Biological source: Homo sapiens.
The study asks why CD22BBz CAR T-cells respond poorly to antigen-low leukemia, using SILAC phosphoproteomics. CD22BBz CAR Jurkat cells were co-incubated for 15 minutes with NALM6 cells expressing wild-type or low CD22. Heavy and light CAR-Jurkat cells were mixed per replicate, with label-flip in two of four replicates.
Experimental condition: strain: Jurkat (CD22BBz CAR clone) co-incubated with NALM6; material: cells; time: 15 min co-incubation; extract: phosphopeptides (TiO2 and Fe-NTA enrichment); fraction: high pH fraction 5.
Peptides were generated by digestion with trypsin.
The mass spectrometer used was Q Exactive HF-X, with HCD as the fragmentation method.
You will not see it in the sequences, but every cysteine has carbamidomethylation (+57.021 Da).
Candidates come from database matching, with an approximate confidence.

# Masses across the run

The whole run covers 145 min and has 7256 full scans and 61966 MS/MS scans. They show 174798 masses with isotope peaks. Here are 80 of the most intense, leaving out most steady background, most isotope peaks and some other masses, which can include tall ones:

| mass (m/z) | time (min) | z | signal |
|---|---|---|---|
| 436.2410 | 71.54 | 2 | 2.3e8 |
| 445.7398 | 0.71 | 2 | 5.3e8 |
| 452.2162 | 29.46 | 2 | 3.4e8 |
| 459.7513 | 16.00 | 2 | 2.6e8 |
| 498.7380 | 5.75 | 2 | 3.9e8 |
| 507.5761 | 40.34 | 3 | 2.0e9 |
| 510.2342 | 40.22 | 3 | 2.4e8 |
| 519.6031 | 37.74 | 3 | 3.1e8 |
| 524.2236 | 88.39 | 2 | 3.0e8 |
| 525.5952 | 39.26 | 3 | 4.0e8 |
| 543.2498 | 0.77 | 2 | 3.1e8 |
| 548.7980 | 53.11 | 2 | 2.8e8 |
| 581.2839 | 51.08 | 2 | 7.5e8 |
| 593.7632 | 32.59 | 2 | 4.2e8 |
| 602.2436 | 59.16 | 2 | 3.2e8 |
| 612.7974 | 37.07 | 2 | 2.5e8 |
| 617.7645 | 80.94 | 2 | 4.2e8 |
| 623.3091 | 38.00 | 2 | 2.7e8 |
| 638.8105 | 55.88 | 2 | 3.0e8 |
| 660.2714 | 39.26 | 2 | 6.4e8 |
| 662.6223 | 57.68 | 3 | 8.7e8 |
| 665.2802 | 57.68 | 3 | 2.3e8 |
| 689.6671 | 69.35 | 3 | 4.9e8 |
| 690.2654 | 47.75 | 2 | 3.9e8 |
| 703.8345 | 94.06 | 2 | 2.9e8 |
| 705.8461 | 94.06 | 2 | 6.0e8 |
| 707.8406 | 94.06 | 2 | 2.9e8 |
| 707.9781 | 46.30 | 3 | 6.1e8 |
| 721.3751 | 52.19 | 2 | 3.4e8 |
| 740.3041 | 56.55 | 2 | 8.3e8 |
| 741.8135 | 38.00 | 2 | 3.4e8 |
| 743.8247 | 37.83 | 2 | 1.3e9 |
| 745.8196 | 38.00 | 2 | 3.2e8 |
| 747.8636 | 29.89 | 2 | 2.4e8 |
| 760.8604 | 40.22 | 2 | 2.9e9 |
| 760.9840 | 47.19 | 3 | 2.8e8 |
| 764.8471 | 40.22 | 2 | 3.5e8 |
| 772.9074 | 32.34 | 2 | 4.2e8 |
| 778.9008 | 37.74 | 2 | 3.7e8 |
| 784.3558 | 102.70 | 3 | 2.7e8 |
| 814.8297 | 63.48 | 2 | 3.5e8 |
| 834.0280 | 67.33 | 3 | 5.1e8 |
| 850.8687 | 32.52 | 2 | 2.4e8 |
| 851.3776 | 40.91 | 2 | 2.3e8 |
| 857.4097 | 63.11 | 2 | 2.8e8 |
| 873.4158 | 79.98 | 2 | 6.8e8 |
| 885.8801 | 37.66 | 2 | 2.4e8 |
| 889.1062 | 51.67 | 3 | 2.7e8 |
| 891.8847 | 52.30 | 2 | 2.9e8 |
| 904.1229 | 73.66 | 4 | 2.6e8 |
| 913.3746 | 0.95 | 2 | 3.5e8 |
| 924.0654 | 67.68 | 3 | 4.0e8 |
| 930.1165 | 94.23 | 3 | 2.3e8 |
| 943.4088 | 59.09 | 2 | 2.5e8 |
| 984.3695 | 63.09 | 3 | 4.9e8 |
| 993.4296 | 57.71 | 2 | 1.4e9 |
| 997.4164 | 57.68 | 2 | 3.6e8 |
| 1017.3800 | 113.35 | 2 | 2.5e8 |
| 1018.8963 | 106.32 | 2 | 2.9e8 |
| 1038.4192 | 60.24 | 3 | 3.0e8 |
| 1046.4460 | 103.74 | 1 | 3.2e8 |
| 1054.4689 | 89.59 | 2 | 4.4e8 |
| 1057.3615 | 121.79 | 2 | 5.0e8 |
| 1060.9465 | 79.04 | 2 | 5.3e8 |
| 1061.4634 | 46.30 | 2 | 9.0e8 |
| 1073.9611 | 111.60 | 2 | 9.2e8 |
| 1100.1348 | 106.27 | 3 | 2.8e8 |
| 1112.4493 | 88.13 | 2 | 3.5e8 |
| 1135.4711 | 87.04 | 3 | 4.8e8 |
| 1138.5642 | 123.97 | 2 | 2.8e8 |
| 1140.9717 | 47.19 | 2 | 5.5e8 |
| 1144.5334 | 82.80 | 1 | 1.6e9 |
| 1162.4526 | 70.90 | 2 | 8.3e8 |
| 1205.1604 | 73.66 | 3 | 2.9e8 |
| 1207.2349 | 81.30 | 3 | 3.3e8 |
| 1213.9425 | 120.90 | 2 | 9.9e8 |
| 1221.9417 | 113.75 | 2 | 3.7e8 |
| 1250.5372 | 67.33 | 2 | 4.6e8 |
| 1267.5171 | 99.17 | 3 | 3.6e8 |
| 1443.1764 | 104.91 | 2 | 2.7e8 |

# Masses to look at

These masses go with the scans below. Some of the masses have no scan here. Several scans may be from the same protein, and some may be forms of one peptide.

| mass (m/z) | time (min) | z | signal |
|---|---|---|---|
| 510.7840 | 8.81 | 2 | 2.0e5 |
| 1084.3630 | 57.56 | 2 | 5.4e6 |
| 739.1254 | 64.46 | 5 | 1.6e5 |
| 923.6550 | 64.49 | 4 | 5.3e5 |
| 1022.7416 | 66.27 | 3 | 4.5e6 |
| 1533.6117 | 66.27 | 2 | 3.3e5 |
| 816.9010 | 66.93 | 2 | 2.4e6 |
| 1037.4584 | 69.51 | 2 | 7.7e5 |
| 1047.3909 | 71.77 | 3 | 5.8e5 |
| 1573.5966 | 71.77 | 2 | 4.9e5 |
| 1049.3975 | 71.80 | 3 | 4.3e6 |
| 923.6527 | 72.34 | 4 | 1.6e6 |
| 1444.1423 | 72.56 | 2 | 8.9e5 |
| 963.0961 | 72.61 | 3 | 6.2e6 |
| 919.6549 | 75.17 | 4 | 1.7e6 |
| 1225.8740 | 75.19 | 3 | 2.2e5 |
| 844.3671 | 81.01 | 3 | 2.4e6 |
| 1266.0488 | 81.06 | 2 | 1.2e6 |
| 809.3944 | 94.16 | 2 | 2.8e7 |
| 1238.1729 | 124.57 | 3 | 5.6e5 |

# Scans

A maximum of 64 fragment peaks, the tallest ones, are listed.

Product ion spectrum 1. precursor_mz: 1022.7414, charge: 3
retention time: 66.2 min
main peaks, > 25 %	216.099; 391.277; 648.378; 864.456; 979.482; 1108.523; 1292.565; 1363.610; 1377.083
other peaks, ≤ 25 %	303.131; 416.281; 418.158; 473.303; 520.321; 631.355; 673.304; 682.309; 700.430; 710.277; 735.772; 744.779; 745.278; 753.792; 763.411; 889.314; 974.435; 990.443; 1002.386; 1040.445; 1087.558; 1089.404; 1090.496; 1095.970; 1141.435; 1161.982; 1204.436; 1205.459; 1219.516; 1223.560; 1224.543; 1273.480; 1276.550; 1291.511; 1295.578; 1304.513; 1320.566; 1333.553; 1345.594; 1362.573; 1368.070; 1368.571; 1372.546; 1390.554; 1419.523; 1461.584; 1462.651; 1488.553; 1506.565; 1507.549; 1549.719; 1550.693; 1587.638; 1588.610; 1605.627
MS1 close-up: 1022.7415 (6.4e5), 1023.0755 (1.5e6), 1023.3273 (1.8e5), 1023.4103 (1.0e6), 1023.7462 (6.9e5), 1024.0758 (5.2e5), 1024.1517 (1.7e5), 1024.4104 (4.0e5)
Peak annotations: 391.277 -> y3; 520.321 -> y4; 648.378 -> y5; 763.411 -> y6; 864.456 -> y7; 979.482 -> y8; 1108.523 -> y9; 1223.560 -> y10; 1390.554 -> y11; 1461.584 -> y12; 216.099 -> b2; 303.131 -> b3; 418.158 -> b4; 1141.435 -> b10; 1304.513 -> b11; 1419.523 -> b12; 710.277 -> b12++; 1506.565 -> b13; 753.792 -> b13++; 1605.627 -> b14; 631.355 -> y5-NH3; 1090.496 -> y9-H2O; 1292.565 -> y11-H3PO4; 1372.546 -> y11-H2O; 1363.610 -> y12-H3PO4; 682.309 -> y12-H3PO4++; 1549.719 -> y14-H3PO4; 1040.445 -> y18-H3PO4++; 1161.982 -> y20-H3PO4++; 1219.516 -> y21-H3PO4++; 1333.553 -> y23-H3PO4++; 1377.083 -> y24-H3PO4++; 1488.553 -> b13-H2O; 744.779 -> b13-H2O++; 745.278 -> b13-NH3++; 1587.638 -> b14-H2O; 1588.610 -> b14-NH3
Ranked matches:
1) SQSDLDDQHDYDSVAS[Phospho]DEDTDQEPLR[Label:13C(6)] - 99%
Source protein: ARF GTPase-activating protein GIT1 (GIT1, Q9Y2X7)

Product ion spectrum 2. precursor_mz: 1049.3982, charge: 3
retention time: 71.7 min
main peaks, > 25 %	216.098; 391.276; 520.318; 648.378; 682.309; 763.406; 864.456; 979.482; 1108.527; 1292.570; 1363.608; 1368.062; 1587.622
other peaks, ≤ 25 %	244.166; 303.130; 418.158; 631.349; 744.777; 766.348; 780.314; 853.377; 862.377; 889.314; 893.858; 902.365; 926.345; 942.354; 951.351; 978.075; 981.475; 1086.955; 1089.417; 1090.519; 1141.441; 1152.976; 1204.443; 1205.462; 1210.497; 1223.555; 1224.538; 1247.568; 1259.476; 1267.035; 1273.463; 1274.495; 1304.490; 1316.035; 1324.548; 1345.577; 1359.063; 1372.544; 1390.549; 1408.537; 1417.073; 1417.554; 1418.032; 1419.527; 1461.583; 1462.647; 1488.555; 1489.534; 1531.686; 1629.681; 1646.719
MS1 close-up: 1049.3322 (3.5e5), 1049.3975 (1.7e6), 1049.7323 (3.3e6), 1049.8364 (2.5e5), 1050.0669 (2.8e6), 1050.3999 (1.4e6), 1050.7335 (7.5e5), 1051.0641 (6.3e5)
Relative to scan 1, this peptide measures about 79.97 Da heavier. Shared peaks include that scan's y5, y6, y7, y8, y9, y10, y11 and y12.
Peak annotations: 391.276 -> y3; 520.318 -> y4; 648.378 -> y5; 763.406 -> y6; 864.456 -> y7; 979.482 -> y8; 1108.527 -> y9; 1223.555 -> y10; 1390.549 -> y11; 1461.583 -> y12; 216.098 -> b2; 303.130 -> b3; 418.158 -> b4; 1141.441 -> b10; 1419.527 -> b12; 631.349 -> y5-NH3; 1090.519 -> y9-H2O; 1292.570 -> y11-H3PO4; 1372.544 -> y11-H2O; 1363.608 -> y12-H3PO4; 682.309 -> y12-H3PO4++; 1629.681 -> y14-H3PO4; 1259.476 -> y21-H3PO4++; 1316.035 -> y22-H3PO4++; 1488.555 -> b13-H3PO4; 744.777 -> b13-H3PO4++; 1587.622 -> b14-H3PO4
Ranked matches:
1) SQSDLDDQHDYDS[Phospho]VAS[Phospho]DEDTDQEPLR[Label:13C(6)] - 99%
Source protein: ARF GTPase-activating protein GIT1 (GIT1, Q9Y2X7)

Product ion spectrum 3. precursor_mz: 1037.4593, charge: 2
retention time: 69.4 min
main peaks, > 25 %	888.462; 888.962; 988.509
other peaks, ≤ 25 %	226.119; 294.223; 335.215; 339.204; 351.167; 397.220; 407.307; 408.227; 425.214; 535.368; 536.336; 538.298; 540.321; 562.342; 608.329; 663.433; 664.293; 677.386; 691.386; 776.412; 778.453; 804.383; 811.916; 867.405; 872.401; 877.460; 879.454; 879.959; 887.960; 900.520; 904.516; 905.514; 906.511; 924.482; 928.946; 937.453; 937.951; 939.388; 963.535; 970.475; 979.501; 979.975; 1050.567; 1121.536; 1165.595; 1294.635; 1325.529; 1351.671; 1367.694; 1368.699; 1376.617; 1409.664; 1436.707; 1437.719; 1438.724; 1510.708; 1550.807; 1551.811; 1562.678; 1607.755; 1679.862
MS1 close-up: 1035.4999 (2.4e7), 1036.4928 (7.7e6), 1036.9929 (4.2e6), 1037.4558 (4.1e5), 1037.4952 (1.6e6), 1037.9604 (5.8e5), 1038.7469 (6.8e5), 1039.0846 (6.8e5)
Peak annotations: 294.223 -> y2; 407.307 -> y3; 535.368 -> y4; 663.433 -> y5; 778.453 -> y6; 906.511 -> y7; 963.535 -> y8; 1050.567 -> y9; 1165.595 -> y10; 1294.635 -> y11; 1409.664 -> y12; 1510.708 -> y13; 1607.755 -> y14; 804.383 -> y14++; 867.405 -> y16-H3PO4++
Ranked matches:
1) ELGS[Phospho]PTDEDSGQDQQLLR[Label:13C(6)] - 99%
Source protein: Peroxisome proliferator-activated receptor gamma coactivator 1-beta (PPARGC1B, Q86YN6)

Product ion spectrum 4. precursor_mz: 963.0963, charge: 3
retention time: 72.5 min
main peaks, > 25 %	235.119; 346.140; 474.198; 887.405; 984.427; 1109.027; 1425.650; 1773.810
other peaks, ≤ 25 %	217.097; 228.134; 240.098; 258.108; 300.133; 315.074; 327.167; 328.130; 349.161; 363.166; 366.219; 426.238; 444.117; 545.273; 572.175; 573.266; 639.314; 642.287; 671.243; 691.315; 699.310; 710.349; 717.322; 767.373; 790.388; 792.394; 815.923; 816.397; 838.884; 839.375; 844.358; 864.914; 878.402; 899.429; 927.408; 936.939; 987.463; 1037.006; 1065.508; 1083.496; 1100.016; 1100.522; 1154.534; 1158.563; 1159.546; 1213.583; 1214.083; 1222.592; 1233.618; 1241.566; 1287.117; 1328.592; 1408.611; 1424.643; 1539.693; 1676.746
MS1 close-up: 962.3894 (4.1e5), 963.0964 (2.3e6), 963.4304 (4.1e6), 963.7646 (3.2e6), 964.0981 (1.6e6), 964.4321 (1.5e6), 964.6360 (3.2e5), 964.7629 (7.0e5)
Peak annotations: 366.219 -> y3; 639.314 -> y6; 710.349 -> y7; 767.373 -> y8; 927.408 -> y9; 984.427 -> y10; 1083.496 -> y11; 1154.534 -> y12; 1241.566 -> y13; 1328.592 -> y14; 1425.650 -> y15; 1539.693 -> y16; 1676.746 -> y17; 838.884 -> y17++; 1773.810 -> y18; 887.405 -> y18++; 936.939 -> y19++; 987.463 -> y20++; 1037.006 -> y21++; 1065.508 -> y22++; 1109.027 -> y23++; 1158.563 -> y24++; 1222.592 -> y25++; 1287.117 -> y26++; 315.074 -> b2; 444.117 -> b3; 572.175 -> b4; 671.243 -> b5; 1408.611 -> y15-NH3; 878.402 -> y18-H2O++; 1100.016 -> y23-H2O++; 1213.583 -> y25-H2O++; 1214.083 -> y25-NH3++; 217.097 -> b2-H3PO4; 346.140 -> b3-H3PO4; 474.198 -> b4-H3PO4; 573.266 -> b5-H3PO4; 717.322 -> b7-H3PO4; 228.134 -> internal QV; 235.119 -> internal PH; 240.098 -> internal EQ-H2O; 258.108 -> internal EQ; 349.161 -> internal PHN; 1100.522 -> y23-H2O++ iso1
Ranked matches:
1) S[Phospho]FEQVSGVTVPHNPSSAVGCGAGTDANR[Label:13C(6)] - 99%
Source protein: Hyccin (HYCC1, Q9BYI3)

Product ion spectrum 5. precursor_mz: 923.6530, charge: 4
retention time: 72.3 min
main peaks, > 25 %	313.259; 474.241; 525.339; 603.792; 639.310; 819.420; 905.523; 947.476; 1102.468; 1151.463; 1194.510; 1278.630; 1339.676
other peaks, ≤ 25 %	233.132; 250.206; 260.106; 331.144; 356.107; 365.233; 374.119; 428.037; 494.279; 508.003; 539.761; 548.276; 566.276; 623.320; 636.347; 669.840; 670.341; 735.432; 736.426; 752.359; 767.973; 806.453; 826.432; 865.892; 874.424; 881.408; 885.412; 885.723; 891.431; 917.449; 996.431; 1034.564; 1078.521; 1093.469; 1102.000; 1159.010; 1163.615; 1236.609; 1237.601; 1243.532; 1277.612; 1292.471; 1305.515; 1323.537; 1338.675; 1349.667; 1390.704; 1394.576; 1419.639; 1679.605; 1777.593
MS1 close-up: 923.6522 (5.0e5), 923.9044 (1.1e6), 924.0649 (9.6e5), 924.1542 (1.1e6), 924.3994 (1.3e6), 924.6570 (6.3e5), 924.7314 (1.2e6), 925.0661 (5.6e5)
Peak annotations: 313.259 -> y2; 525.339 -> y4; 826.432 -> y7; 1151.463 -> y20++; 767.973 -> y20+++; 566.276 -> b5; 819.420 -> b8; 947.476 -> b9; 474.241 -> b9++; 1078.521 -> b10; 539.761 -> b10++; 603.792 -> b11++; 1277.612 -> b12; 639.310 -> b12++; 1390.704 -> b13; 1102.468 -> y20-H3PO4++; 1159.010 -> y21-H3PO4++; 233.132 -> a2; 260.106 -> internal QM; 331.144 -> internal MQA
Ranked matches:
1) M[Oxidation]LPHAPGVQMQAIPEDAVHEDS[Phospho]GDEDGEDPDK[Label:2H(4)]R[Label:13C(6)] - 90%
Source protein: Histone deacetylase 2 (HDAC2, Q92769)

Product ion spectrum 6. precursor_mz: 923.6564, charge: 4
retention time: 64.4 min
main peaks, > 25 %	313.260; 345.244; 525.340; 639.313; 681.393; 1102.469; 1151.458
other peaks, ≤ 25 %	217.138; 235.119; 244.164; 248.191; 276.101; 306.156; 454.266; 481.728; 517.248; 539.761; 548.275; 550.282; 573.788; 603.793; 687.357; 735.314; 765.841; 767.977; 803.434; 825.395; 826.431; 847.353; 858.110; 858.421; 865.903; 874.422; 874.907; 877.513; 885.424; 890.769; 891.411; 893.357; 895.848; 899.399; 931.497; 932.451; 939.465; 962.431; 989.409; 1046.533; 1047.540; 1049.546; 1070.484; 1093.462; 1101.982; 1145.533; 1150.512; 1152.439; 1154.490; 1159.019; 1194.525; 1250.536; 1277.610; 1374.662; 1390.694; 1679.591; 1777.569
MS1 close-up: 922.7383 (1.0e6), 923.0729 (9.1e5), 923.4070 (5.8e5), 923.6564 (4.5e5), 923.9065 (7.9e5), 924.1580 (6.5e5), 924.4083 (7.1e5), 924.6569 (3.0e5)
Same precursor as scan 5, but 8 min earlier. A modification may sit on another residue here, which would move the fragments between the two sites. Shared peaks include scan 5's b12, b12++, b13, y2, y4, y7, y20++ and y20+++.
Peak annotations: 313.260 -> y2; 525.340 -> y4; 826.431 -> y7; 1070.484 -> y9; 895.848 -> y15++; 1151.458 -> y20++; 767.977 -> y20+++; 550.282 -> b5; 803.434 -> b8; 931.497 -> b9; 539.761 -> b10++; 603.793 -> b11++; 1277.610 -> b12; 639.313 -> b12++; 1390.694 -> b13; 989.409 -> y18-H3PO4++; 1102.469 -> y20-H3PO4++; 1159.019 -> y21-H3PO4++; 1194.525 -> y22-H3PO4++; 217.138 -> a2; 235.119 -> internal PH; 276.101 -> internal QM[Oxidation]; 306.156 -> internal PHA
Ranked matches:
1) MLPHAPGVQM[Oxidation]QAIPEDAVHEDS[Phospho]GDEDGEDPDK[Label:2H(4)]R[Label:13C(6)] - 90%
Source protein: Histone deacetylase 2 (HDAC2, Q92769)

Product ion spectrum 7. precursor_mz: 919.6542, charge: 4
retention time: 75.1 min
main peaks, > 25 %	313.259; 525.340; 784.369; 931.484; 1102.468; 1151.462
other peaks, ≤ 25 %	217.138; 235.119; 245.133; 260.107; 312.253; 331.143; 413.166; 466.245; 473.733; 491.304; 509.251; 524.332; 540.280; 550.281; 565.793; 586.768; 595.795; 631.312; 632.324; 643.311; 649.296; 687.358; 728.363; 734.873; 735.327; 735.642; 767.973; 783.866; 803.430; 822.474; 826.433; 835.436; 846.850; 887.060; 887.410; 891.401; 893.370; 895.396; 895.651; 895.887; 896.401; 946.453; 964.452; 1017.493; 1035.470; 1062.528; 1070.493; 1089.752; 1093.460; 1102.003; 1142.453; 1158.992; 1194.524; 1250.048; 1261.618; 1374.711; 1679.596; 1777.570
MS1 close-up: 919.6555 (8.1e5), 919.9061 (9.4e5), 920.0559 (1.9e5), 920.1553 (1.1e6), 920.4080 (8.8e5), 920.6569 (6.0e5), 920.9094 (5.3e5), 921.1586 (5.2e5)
Relative to scan 5, the neutral mass is about 16.00 Da lighter. The peaks in common include scan 5's y2, y4, y7, y20++ and y20+++. Moved by the same mass, divided by the ion's charge: that scan's b5 to 550.281, b8 to 803.430, b9 to 931.484, b9++ to 466.245, b10 to 1062.528.
Peak annotations: 313.259 -> y2; 525.340 -> y4; 826.433 -> y7; 1070.493 -> y9; 1151.462 -> y20++; 767.973 -> y20+++; 245.133 -> b2; 550.281 -> b5; 803.430 -> b8; 931.484 -> b9; 466.245 -> b9++; 1062.528 -> b10; 595.795 -> b11++; 1261.618 -> b12; 631.312 -> b12++; 1374.711 -> b13; 846.850 -> y15-H3PO4++; 1102.468 -> y20-H3PO4++; 1142.453 -> y20-H2O++; 1194.524 -> y22-H3PO4++; 217.138 -> a2; 235.119 -> internal PH; 260.107 -> internal QM; 331.143 -> internal MQA; 413.166 -> internal PEDA; 649.296 -> internal PEDAVH
Ranked matches:
1) MLPHAPGVQMQAIPEDAVHEDS[Phospho]GDEDGEDPDK[Label:2H(4)]R[Label:13C(6)] - 90%
Source protein: Histone deacetylase 2 (HDAC2, Q92769)

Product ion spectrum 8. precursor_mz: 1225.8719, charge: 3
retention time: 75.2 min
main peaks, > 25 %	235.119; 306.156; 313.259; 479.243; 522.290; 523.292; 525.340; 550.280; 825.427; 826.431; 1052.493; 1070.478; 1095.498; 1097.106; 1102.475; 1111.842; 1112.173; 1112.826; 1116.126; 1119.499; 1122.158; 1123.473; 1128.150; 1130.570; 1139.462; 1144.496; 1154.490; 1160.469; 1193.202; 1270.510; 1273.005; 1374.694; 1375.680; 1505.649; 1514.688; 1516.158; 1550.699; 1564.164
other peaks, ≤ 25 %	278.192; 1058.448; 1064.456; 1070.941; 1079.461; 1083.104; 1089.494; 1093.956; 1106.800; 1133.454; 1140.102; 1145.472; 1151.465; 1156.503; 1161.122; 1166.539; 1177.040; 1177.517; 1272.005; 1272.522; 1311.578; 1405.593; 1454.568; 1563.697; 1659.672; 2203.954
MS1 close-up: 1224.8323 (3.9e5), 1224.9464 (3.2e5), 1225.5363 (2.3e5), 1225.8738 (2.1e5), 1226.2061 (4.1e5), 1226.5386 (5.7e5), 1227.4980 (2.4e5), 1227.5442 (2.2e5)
Same neutral mass as scan 7, in a different charge state and at about the same time. Recurring here: scan 7's b5, b13, y2, y4, y7 and y20++.
Peak annotations: 313.259 -> y2; 525.340 -> y4; 826.431 -> y7; 1151.465 -> y20++; 1144.496 -> y31+++; 479.243 -> b4; 550.280 -> b5; 1374.694 -> b13; 1052.493 -> y9-H2O; 1311.578 -> y12-H3PO4; 2203.954 -> y20-H3PO4; 1102.475 -> y20-H3PO4++; 1514.688 -> y28-H3PO4++; 1193.202 -> p-H3PO4+++; 306.156 -> internal PHA
Ranked matches:
1) MLPHAPGVQMQAIPEDAVHEDS[Phospho]GDEDGEDPDK[Label:2H(4)]R[Label:13C(6)] - 90%
Source protein: Histone deacetylase 2 (HDAC2, Q92769)

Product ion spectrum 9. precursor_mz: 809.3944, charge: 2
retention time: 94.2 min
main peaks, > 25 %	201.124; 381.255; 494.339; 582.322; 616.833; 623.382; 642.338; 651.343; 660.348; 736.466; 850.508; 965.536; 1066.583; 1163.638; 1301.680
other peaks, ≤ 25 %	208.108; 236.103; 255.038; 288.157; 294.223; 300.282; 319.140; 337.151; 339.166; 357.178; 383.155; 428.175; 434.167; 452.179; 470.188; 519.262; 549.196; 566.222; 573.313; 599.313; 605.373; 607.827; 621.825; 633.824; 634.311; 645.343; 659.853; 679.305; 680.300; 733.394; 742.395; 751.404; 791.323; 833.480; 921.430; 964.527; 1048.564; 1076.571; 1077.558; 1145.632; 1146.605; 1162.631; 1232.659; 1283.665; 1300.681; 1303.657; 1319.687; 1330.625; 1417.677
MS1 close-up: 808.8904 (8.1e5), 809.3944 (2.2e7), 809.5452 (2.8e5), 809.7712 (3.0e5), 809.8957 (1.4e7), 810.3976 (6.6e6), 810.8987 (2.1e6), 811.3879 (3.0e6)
Peak annotations: 294.223 -> y2; 381.255 -> y3; 494.339 -> y4; 623.382 -> y5; 736.466 -> y6; 850.508 -> y7; 965.536 -> y8; 1066.583 -> y9; 1163.638 -> y10; 582.322 -> y10++; 1330.625 -> y11; 1417.677 -> y12; 201.124 -> b2; 288.157 -> b3; 605.373 -> y5-H2O; 833.480 -> y7-NH3; 1048.564 -> y9-H2O; 1145.632 -> y10-H2O; 1146.605 -> y10-NH3; 573.313 -> y10-H2O++; 1232.659 -> y11-H3PO4; 616.833 -> y11-H3PO4++; 1319.687 -> y12-H3PO4; 660.348 -> y12-H3PO4++; 357.178 -> b4-H3PO4; 255.038 -> internal SS[Phospho]; 428.175 -> internal PTDN
Ranked matches:
1) SLSS[Phospho]PTDNLELSLR[Label:13C(6)] - 99%
Source protein: ARF GTPase-activating protein GIT1 (GIT1, Q9Y2X7)

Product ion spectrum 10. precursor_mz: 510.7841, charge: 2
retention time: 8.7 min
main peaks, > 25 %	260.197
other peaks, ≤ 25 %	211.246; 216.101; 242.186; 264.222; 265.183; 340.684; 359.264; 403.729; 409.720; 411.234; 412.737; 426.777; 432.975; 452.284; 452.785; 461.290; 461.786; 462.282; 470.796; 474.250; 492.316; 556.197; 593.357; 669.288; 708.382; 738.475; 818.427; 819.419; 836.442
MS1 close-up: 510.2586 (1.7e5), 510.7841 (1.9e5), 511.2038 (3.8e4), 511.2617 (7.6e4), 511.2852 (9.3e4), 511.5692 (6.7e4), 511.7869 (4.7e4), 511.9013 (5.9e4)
Peak annotations: 264.222 -> y2; 593.357 -> y5; 708.382 -> y6; 836.442 -> y7; 818.427 -> y7-H2O; 819.419 -> y7-NH3; 409.720 -> y7-H2O++
Ranked matches:
1) AIQDTNNLK[Label:2H(4)] - 99%
Source protein: Protein Njmu-R1 (C17orf75, Q9HAS0)

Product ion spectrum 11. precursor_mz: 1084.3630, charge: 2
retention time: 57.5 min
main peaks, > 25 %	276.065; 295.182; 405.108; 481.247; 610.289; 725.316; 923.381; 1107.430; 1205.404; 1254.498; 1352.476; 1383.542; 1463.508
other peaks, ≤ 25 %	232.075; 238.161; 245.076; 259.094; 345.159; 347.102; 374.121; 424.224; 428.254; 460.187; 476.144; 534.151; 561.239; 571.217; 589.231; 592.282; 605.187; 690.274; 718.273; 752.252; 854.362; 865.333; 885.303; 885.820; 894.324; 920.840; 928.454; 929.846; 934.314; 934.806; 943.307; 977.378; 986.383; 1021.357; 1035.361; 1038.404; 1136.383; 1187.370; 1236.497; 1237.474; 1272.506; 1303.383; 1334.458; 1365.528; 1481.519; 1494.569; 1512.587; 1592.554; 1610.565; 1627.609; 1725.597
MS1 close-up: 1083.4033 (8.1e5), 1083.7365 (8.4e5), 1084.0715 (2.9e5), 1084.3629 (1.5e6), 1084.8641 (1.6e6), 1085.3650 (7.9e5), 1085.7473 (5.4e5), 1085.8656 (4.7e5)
Peak annotations: 238.161 -> y2; 295.182 -> y3; 424.224 -> y4; 481.247 -> y5; 610.289 -> y6; 725.316 -> y7; 854.362 -> y8; 1021.357 -> y9; 1136.383 -> y10; 1303.383 -> y11; 345.159 -> b3; 460.187 -> b4; 589.231 -> b5; 718.273 -> b6; 865.333 -> b7; 592.282 -> y6-H2O; 923.381 -> y9-H3PO4; 1038.404 -> y10-H3PO4; 1205.404 -> y11-H3PO4; 1352.476 -> y12-H3PO4; 1481.519 -> y13-H3PO4; 1610.565 -> y14-H3PO4; 1725.597 -> y15-H3PO4; 943.307 -> y16-H3PO4++; 571.217 -> b5-H2O; 690.274 -> a6; 232.075 -> internal AC; 245.076 -> internal DE; 259.094 -> internal EE; 276.065 -> internal CD; 347.102 -> internal ACD; 374.121 -> internal DEE; 405.108 -> internal CDE; 476.144 -> internal ACDE; 534.151 -> internal CDEE
Ranked matches:
1) IACDEEFS[Phospho]DS[Phospho]EDEGEGGR[Label:13C(6)] - 99%
Source protein: Histone deacetylase 2 (HDAC2, Q92769)

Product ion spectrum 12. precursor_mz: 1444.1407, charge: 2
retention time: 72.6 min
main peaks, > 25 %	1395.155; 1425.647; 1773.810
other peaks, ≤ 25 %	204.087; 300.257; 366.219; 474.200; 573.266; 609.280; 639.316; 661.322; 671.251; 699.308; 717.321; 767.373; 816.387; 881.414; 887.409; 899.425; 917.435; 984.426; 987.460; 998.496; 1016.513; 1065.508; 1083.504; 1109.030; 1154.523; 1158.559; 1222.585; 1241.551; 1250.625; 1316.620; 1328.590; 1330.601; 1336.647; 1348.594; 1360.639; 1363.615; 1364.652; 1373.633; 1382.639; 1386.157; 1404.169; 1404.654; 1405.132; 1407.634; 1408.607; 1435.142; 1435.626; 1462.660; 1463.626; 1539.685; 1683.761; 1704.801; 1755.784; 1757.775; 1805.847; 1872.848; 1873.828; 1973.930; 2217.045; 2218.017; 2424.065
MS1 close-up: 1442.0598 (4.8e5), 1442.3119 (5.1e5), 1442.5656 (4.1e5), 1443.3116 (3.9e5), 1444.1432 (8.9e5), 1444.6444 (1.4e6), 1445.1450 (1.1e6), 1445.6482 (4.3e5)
The same neutral mass as scan 4, in a different charge state and at about the same time. Shared peaks include that scan's y16, y18, y18++, y20++, y22++, y23++, y24++ and y25++.
Peak annotations: 366.219 -> y3; 639.316 -> y6; 767.373 -> y8; 984.426 -> y10; 1083.504 -> y11; 1154.523 -> y12; 1241.551 -> y13; 1328.590 -> y14; 1425.647 -> y15; 1539.685 -> y16; 1773.810 -> y18; 887.409 -> y18++; 1872.848 -> y19; 1973.930 -> y20; 987.460 -> y20++; 1065.508 -> y22++; 2217.045 -> y23; 1109.030 -> y23++; 1158.559 -> y24++; 1222.585 -> y25++; 1360.639 -> y27++; 671.251 -> b5; 1348.594 -> b12; 1462.660 -> b13; 1407.634 -> y15-H2O; 1408.607 -> y15-NH3; 1755.784 -> y18-H2O; 474.200 -> b4-H3PO4; 573.266 -> b5-H3PO4; 717.321 -> b7-H3PO4; 816.387 -> b8-H3PO4; 917.435 -> b9-H3PO4; 1016.513 -> b10-H3PO4; 1250.625 -> b12-H3PO4; 1330.601 -> b12-H2O; 1364.652 -> b13-H3PO4; 1805.847 -> b18-H3PO4; 2424.065 -> b25-H3PO4; 1395.155 -> p-H3PO4++; 1435.142 -> p-H2O++; 1435.626 -> p-NH3++
Ranked matches:
1) S[Phospho]FEQVSGVTVPHNPSSAVGCGAGTDANR[Label:13C(6)] - 99%
Source protein: Hyccin (HYCC1, Q9BYI3)

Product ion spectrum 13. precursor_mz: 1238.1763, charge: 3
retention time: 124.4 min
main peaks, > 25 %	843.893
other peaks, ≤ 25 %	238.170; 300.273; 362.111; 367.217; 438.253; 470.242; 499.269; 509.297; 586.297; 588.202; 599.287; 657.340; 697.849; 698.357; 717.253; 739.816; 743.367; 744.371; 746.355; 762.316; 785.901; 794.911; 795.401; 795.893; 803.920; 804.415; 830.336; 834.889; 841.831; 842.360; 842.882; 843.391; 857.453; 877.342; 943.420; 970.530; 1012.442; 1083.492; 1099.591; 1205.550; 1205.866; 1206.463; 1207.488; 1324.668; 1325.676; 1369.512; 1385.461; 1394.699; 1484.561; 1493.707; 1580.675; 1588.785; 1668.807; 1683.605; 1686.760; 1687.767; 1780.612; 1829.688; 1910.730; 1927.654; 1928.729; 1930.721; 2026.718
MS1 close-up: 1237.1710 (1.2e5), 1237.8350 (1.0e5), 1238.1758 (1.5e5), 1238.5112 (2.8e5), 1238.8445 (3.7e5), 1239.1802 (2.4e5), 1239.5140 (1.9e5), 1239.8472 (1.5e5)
Peak annotations: 238.170 -> y2; 499.269 -> y5; 586.297 -> y6; 657.340 -> y7; 744.371 -> y8; 857.453 -> y9; 970.530 -> y10; 1099.591 -> y11; 1325.676 -> y13; 1686.760 -> y16; 843.893 -> y16++; 470.242 -> b4; 599.287 -> b5; 746.355 -> b6; 1206.463 -> b10; 1369.512 -> b11; 1484.561 -> b12; 1780.612 -> b14; 1927.654 -> b15; 2026.718 -> b16; 1394.699 -> y14-H3PO4; 697.849 -> y14-H3PO4++; 1588.785 -> y16-H3PO4; 794.911 -> y16-H3PO4++; 834.889 -> y16-H2O++; 1829.688 -> b15-H3PO4; 1928.729 -> b16-H3PO4; 362.111 -> internal PPS[Phospho]; 717.253 -> internal PPS[Phospho]PEE; 762.316 -> internal PCIEFD; 698.357 -> y14-H3PO4++ iso1; 1687.767 -> y16 iso1
Ranked matches:
1) VPCIEFDDDDYDT[Phospho]DFVPPS[Phospho]PEEIISASSSSSK[Label:2H(4)] - 98%
Source protein: RecQ-like DNA helicase BLM (BLM, P54132)

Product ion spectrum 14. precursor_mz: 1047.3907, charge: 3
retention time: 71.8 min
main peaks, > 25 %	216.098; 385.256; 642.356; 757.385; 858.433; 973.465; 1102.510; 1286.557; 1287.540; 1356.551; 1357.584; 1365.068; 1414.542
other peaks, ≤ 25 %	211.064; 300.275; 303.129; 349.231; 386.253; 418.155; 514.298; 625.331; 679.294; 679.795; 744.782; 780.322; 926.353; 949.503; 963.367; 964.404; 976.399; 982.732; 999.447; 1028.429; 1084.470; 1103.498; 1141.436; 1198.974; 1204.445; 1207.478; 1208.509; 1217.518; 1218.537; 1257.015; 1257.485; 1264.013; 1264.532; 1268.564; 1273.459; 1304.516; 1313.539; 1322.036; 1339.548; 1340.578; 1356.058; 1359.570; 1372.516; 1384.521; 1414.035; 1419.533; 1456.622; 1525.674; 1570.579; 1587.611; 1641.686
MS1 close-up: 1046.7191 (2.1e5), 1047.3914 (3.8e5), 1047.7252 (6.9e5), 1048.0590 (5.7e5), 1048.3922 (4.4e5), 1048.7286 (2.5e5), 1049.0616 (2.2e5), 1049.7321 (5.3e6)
Against scan 2, this peptide measures about 6.02 Da lighter. Shared peaks include scan 2's b2, b3, b4, b10 and b12. Moved by the same mass: scan 2's y3 to 385.256, y4 to 514.298, y5 to 642.356, y6 to 757.385, y7 to 858.433.
Peak annotations: 385.256 -> y3; 514.298 -> y4; 642.356 -> y5; 757.385 -> y6; 858.433 -> y7; 973.465 -> y8; 1102.510 -> y9; 1217.518 -> y10; 1384.521 -> y11; 216.098 -> b2; 303.129 -> b3; 418.155 -> b4; 1141.436 -> b10; 1304.516 -> b11; 1419.533 -> b12; 625.331 -> y5-NH3; 1084.470 -> y9-H2O; 1286.557 -> y11-H3PO4; 1357.584 -> y12-H3PO4; 679.294 -> y12-H3PO4++; 1198.974 -> y20-H3PO4++; 1414.035 -> y24-H3PO4++; 744.782 -> b13-H3PO4++; 1587.611 -> b14-H3PO4; 1570.579 -> p++; 1414.542 -> y24-H3PO4++ iso1
Ranked matches:
1) SQSDLDDQHDYDS[Phospho]VAS[Phospho]DEDTDQEPLR - 99%
Source protein: ARF GTPase-activating protein GIT1 (GIT1, Q9Y2X7)

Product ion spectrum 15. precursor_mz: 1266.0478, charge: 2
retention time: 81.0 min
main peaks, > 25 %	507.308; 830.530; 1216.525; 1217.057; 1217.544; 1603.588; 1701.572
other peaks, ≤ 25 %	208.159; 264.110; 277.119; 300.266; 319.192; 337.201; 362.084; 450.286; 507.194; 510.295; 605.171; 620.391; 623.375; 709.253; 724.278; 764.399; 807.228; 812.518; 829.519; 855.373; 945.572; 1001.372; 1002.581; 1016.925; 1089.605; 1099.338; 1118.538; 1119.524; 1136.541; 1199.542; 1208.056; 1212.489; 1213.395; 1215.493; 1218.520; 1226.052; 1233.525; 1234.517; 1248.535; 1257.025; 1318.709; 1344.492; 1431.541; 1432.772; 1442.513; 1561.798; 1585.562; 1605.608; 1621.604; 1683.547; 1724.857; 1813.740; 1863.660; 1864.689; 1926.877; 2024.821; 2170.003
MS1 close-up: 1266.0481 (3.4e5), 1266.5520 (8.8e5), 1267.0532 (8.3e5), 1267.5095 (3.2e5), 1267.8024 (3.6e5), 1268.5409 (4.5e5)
Peak annotations: 208.159 -> y2; 337.201 -> y3; 450.286 -> y4; 507.308 -> y5; 620.391 -> y6; 830.530 -> y8; 1002.581 -> y10; 1089.605 -> y11; 1318.709 -> y13; 1432.772 -> y14; 1561.798 -> y15; 1724.857 -> y16; 2170.003 -> y21; 362.084 -> b3; 605.171 -> b6; 807.228 -> b8; 1099.338 -> b10; 1213.395 -> b11; 1701.572 -> b16; 319.192 -> y3-H2O; 812.518 -> y8-H2O; 264.110 -> b3-H3PO4; 507.194 -> b6-H3PO4; 709.253 -> b8-H3PO4; 1001.372 -> b10-H3PO4; 1344.492 -> b13-H3PO4; 1431.541 -> b14-H3PO4; 1603.588 -> b16-H3PO4; 1683.547 -> b16-H2O; 1813.740 -> b18-H3PO4; 1217.057 -> p-H3PO4++; 1257.025 -> p-H2O++; 623.375 -> internal PLLGLE
Ranked matches:
1) HGS[Phospho]GADSDYENTQSGDPLLGLEGK[Label:2H(4)] - 99%
Source protein: ARF GTPase-activating protein GIT1 (GIT1, Q9Y2X7)

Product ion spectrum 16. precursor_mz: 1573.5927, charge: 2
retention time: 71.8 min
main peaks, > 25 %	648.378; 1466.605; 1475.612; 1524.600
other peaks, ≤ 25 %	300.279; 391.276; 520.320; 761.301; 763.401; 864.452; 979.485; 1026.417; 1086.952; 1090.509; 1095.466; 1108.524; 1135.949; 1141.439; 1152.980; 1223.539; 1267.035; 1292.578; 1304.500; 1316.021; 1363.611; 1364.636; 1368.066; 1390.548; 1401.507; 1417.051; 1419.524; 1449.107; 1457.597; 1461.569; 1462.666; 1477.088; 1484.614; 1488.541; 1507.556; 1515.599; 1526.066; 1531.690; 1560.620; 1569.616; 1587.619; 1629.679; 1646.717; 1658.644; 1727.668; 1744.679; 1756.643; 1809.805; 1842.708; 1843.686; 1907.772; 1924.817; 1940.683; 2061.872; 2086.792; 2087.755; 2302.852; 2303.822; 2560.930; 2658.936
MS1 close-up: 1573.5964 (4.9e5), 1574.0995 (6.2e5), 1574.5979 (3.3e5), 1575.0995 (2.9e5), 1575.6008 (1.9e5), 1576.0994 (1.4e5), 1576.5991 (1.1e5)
The same neutral mass as scan 2, at another charge and at about the same time. The peaks in common include scan 2's y5, y6, y7, y8, y9, y10, y11 and y12.
Peak annotations: 391.276 -> y3; 520.320 -> y4; 648.378 -> y5; 763.401 -> y6; 864.452 -> y7; 979.485 -> y8; 1108.524 -> y9; 1223.539 -> y10; 1390.548 -> y11; 1461.569 -> y12; 1727.668 -> y14; 1842.708 -> y15; 761.301 -> b7; 1026.417 -> b9; 1141.439 -> b10; 1304.500 -> b11; 1419.524 -> b12; 1756.643 -> b15; 1090.509 -> y9-H2O; 1292.578 -> y11-H3PO4; 1363.611 -> y12-H3PO4; 1462.666 -> y13-H3PO4; 1629.679 -> y14-H3PO4; 1744.679 -> y15-H3PO4; 1907.772 -> y16-H3PO4; 1316.021 -> y22-H3PO4++; 1417.051 -> y24-H3PO4++; 1401.507 -> b12-H2O; 1488.541 -> b13-H3PO4; 1587.619 -> b14-H3PO4; 1658.644 -> b15-H3PO4; 1940.683 -> b17-H3PO4; 1524.600 -> p-H3PO4++
Ranked matches:
1) SQSDLDDQHDYDS[Phospho]VAS[Phospho]DEDTDQEPLR[Label:13C(6)] - 99%
Source protein: ARF GTPase-activating protein GIT1 (GIT1, Q9Y2X7)

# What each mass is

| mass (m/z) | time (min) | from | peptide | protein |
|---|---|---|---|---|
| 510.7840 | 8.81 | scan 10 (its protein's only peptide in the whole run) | AIQDTNNLK[Label:2H(4)] | C17orf75 (rests on one peptide) |
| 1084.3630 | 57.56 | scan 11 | IACDEEFS[Phospho]DS[Phospho]EDEGEGGR[Label:13C(6)] | HDAC2 |
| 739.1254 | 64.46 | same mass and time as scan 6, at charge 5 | MLPHAPGVQM[Oxidation]QAIPEDAVHEDS[Phospho]GDEDGEDPDK[Label:2H(4)]R[Label:13C(6)] | HDAC2 |
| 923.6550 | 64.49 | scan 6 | MLPHAPGVQM[Oxidation]QAIPEDAVHEDS[Phospho]GDEDGEDPDK[Label:2H(4)]R[Label:13C(6)] | HDAC2 |
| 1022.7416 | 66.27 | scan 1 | SQSDLDDQHDYDSVAS[Phospho]DEDTDQEPLR[Label:13C(6)] | GIT1 |
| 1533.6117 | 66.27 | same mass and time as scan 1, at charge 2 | SQSDLDDQHDYDSVAS[Phospho]DEDTDQEPLR[Label:13C(6)] | GIT1 |
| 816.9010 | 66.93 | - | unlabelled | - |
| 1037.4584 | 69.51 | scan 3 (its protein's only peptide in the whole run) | ELGS[Phospho]PTDEDSGQDQQLLR[Label:13C(6)] | PPARGC1B (rests on one peptide) |
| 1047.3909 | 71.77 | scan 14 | SQSDLDDQHDYDS[Phospho]VAS[Phospho]DEDTDQEPLR | GIT1 |
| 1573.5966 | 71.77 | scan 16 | SQSDLDDQHDYDS[Phospho]VAS[Phospho]DEDTDQEPLR[Label:13C(6)] | GIT1 |
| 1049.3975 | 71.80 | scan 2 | SQSDLDDQHDYDS[Phospho]VAS[Phospho]DEDTDQEPLR[Label:13C(6)] | GIT1 |
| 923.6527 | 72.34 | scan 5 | M[Oxidation]LPHAPGVQMQAIPEDAVHEDS[Phospho]GDEDGEDPDK[Label:2H(4)]R[Label:13C(6)] | HDAC2 |
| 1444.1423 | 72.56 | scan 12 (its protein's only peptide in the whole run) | S[Phospho]FEQVSGVTVPHNPSSAVGCGAGTDANR[Label:13C(6)] | HYCC1 (rests on one peptide) |
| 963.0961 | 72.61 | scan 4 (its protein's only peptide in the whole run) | S[Phospho]FEQVSGVTVPHNPSSAVGCGAGTDANR[Label:13C(6)] | HYCC1 (rests on one peptide) |
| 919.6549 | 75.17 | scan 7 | MLPHAPGVQMQAIPEDAVHEDS[Phospho]GDEDGEDPDK[Label:2H(4)]R[Label:13C(6)] | HDAC2 |
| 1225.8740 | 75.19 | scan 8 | MLPHAPGVQMQAIPEDAVHEDS[Phospho]GDEDGEDPDK[Label:2H(4)]R[Label:13C(6)] | HDAC2 |
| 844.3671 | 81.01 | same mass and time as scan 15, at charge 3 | HGS[Phospho]GADSDYENTQSGDPLLGLEGK[Label:2H(4)] | GIT1 |
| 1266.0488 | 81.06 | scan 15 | HGS[Phospho]GADSDYENTQSGDPLLGLEGK[Label:2H(4)] | GIT1 |
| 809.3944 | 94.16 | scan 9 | SLSS[Phospho]PTDNLELSLR[Label:13C(6)] | GIT1 |
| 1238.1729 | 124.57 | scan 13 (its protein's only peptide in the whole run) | VPCIEFDDDDYDT[Phospho]DFVPPS[Phospho]PEEIISASSSSSK[Label:2H(4)] | BLM (rests on one peptide) |

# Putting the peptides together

- Scans 1, 2, 9, 14, 15 and 16: 3 peptides of ARF GTPase-activating protein GIT1 (GIT1, Q9Y2X7). These scans cover residues 359-398 and 590-613 of its 761 residues.
- Scans 5, 6, 7, 8 and 11: 2 peptides of Histone deacetylase 2 (HDAC2, Q92769). These scans cover residues 373-405 and 415-432 of its 488 residues.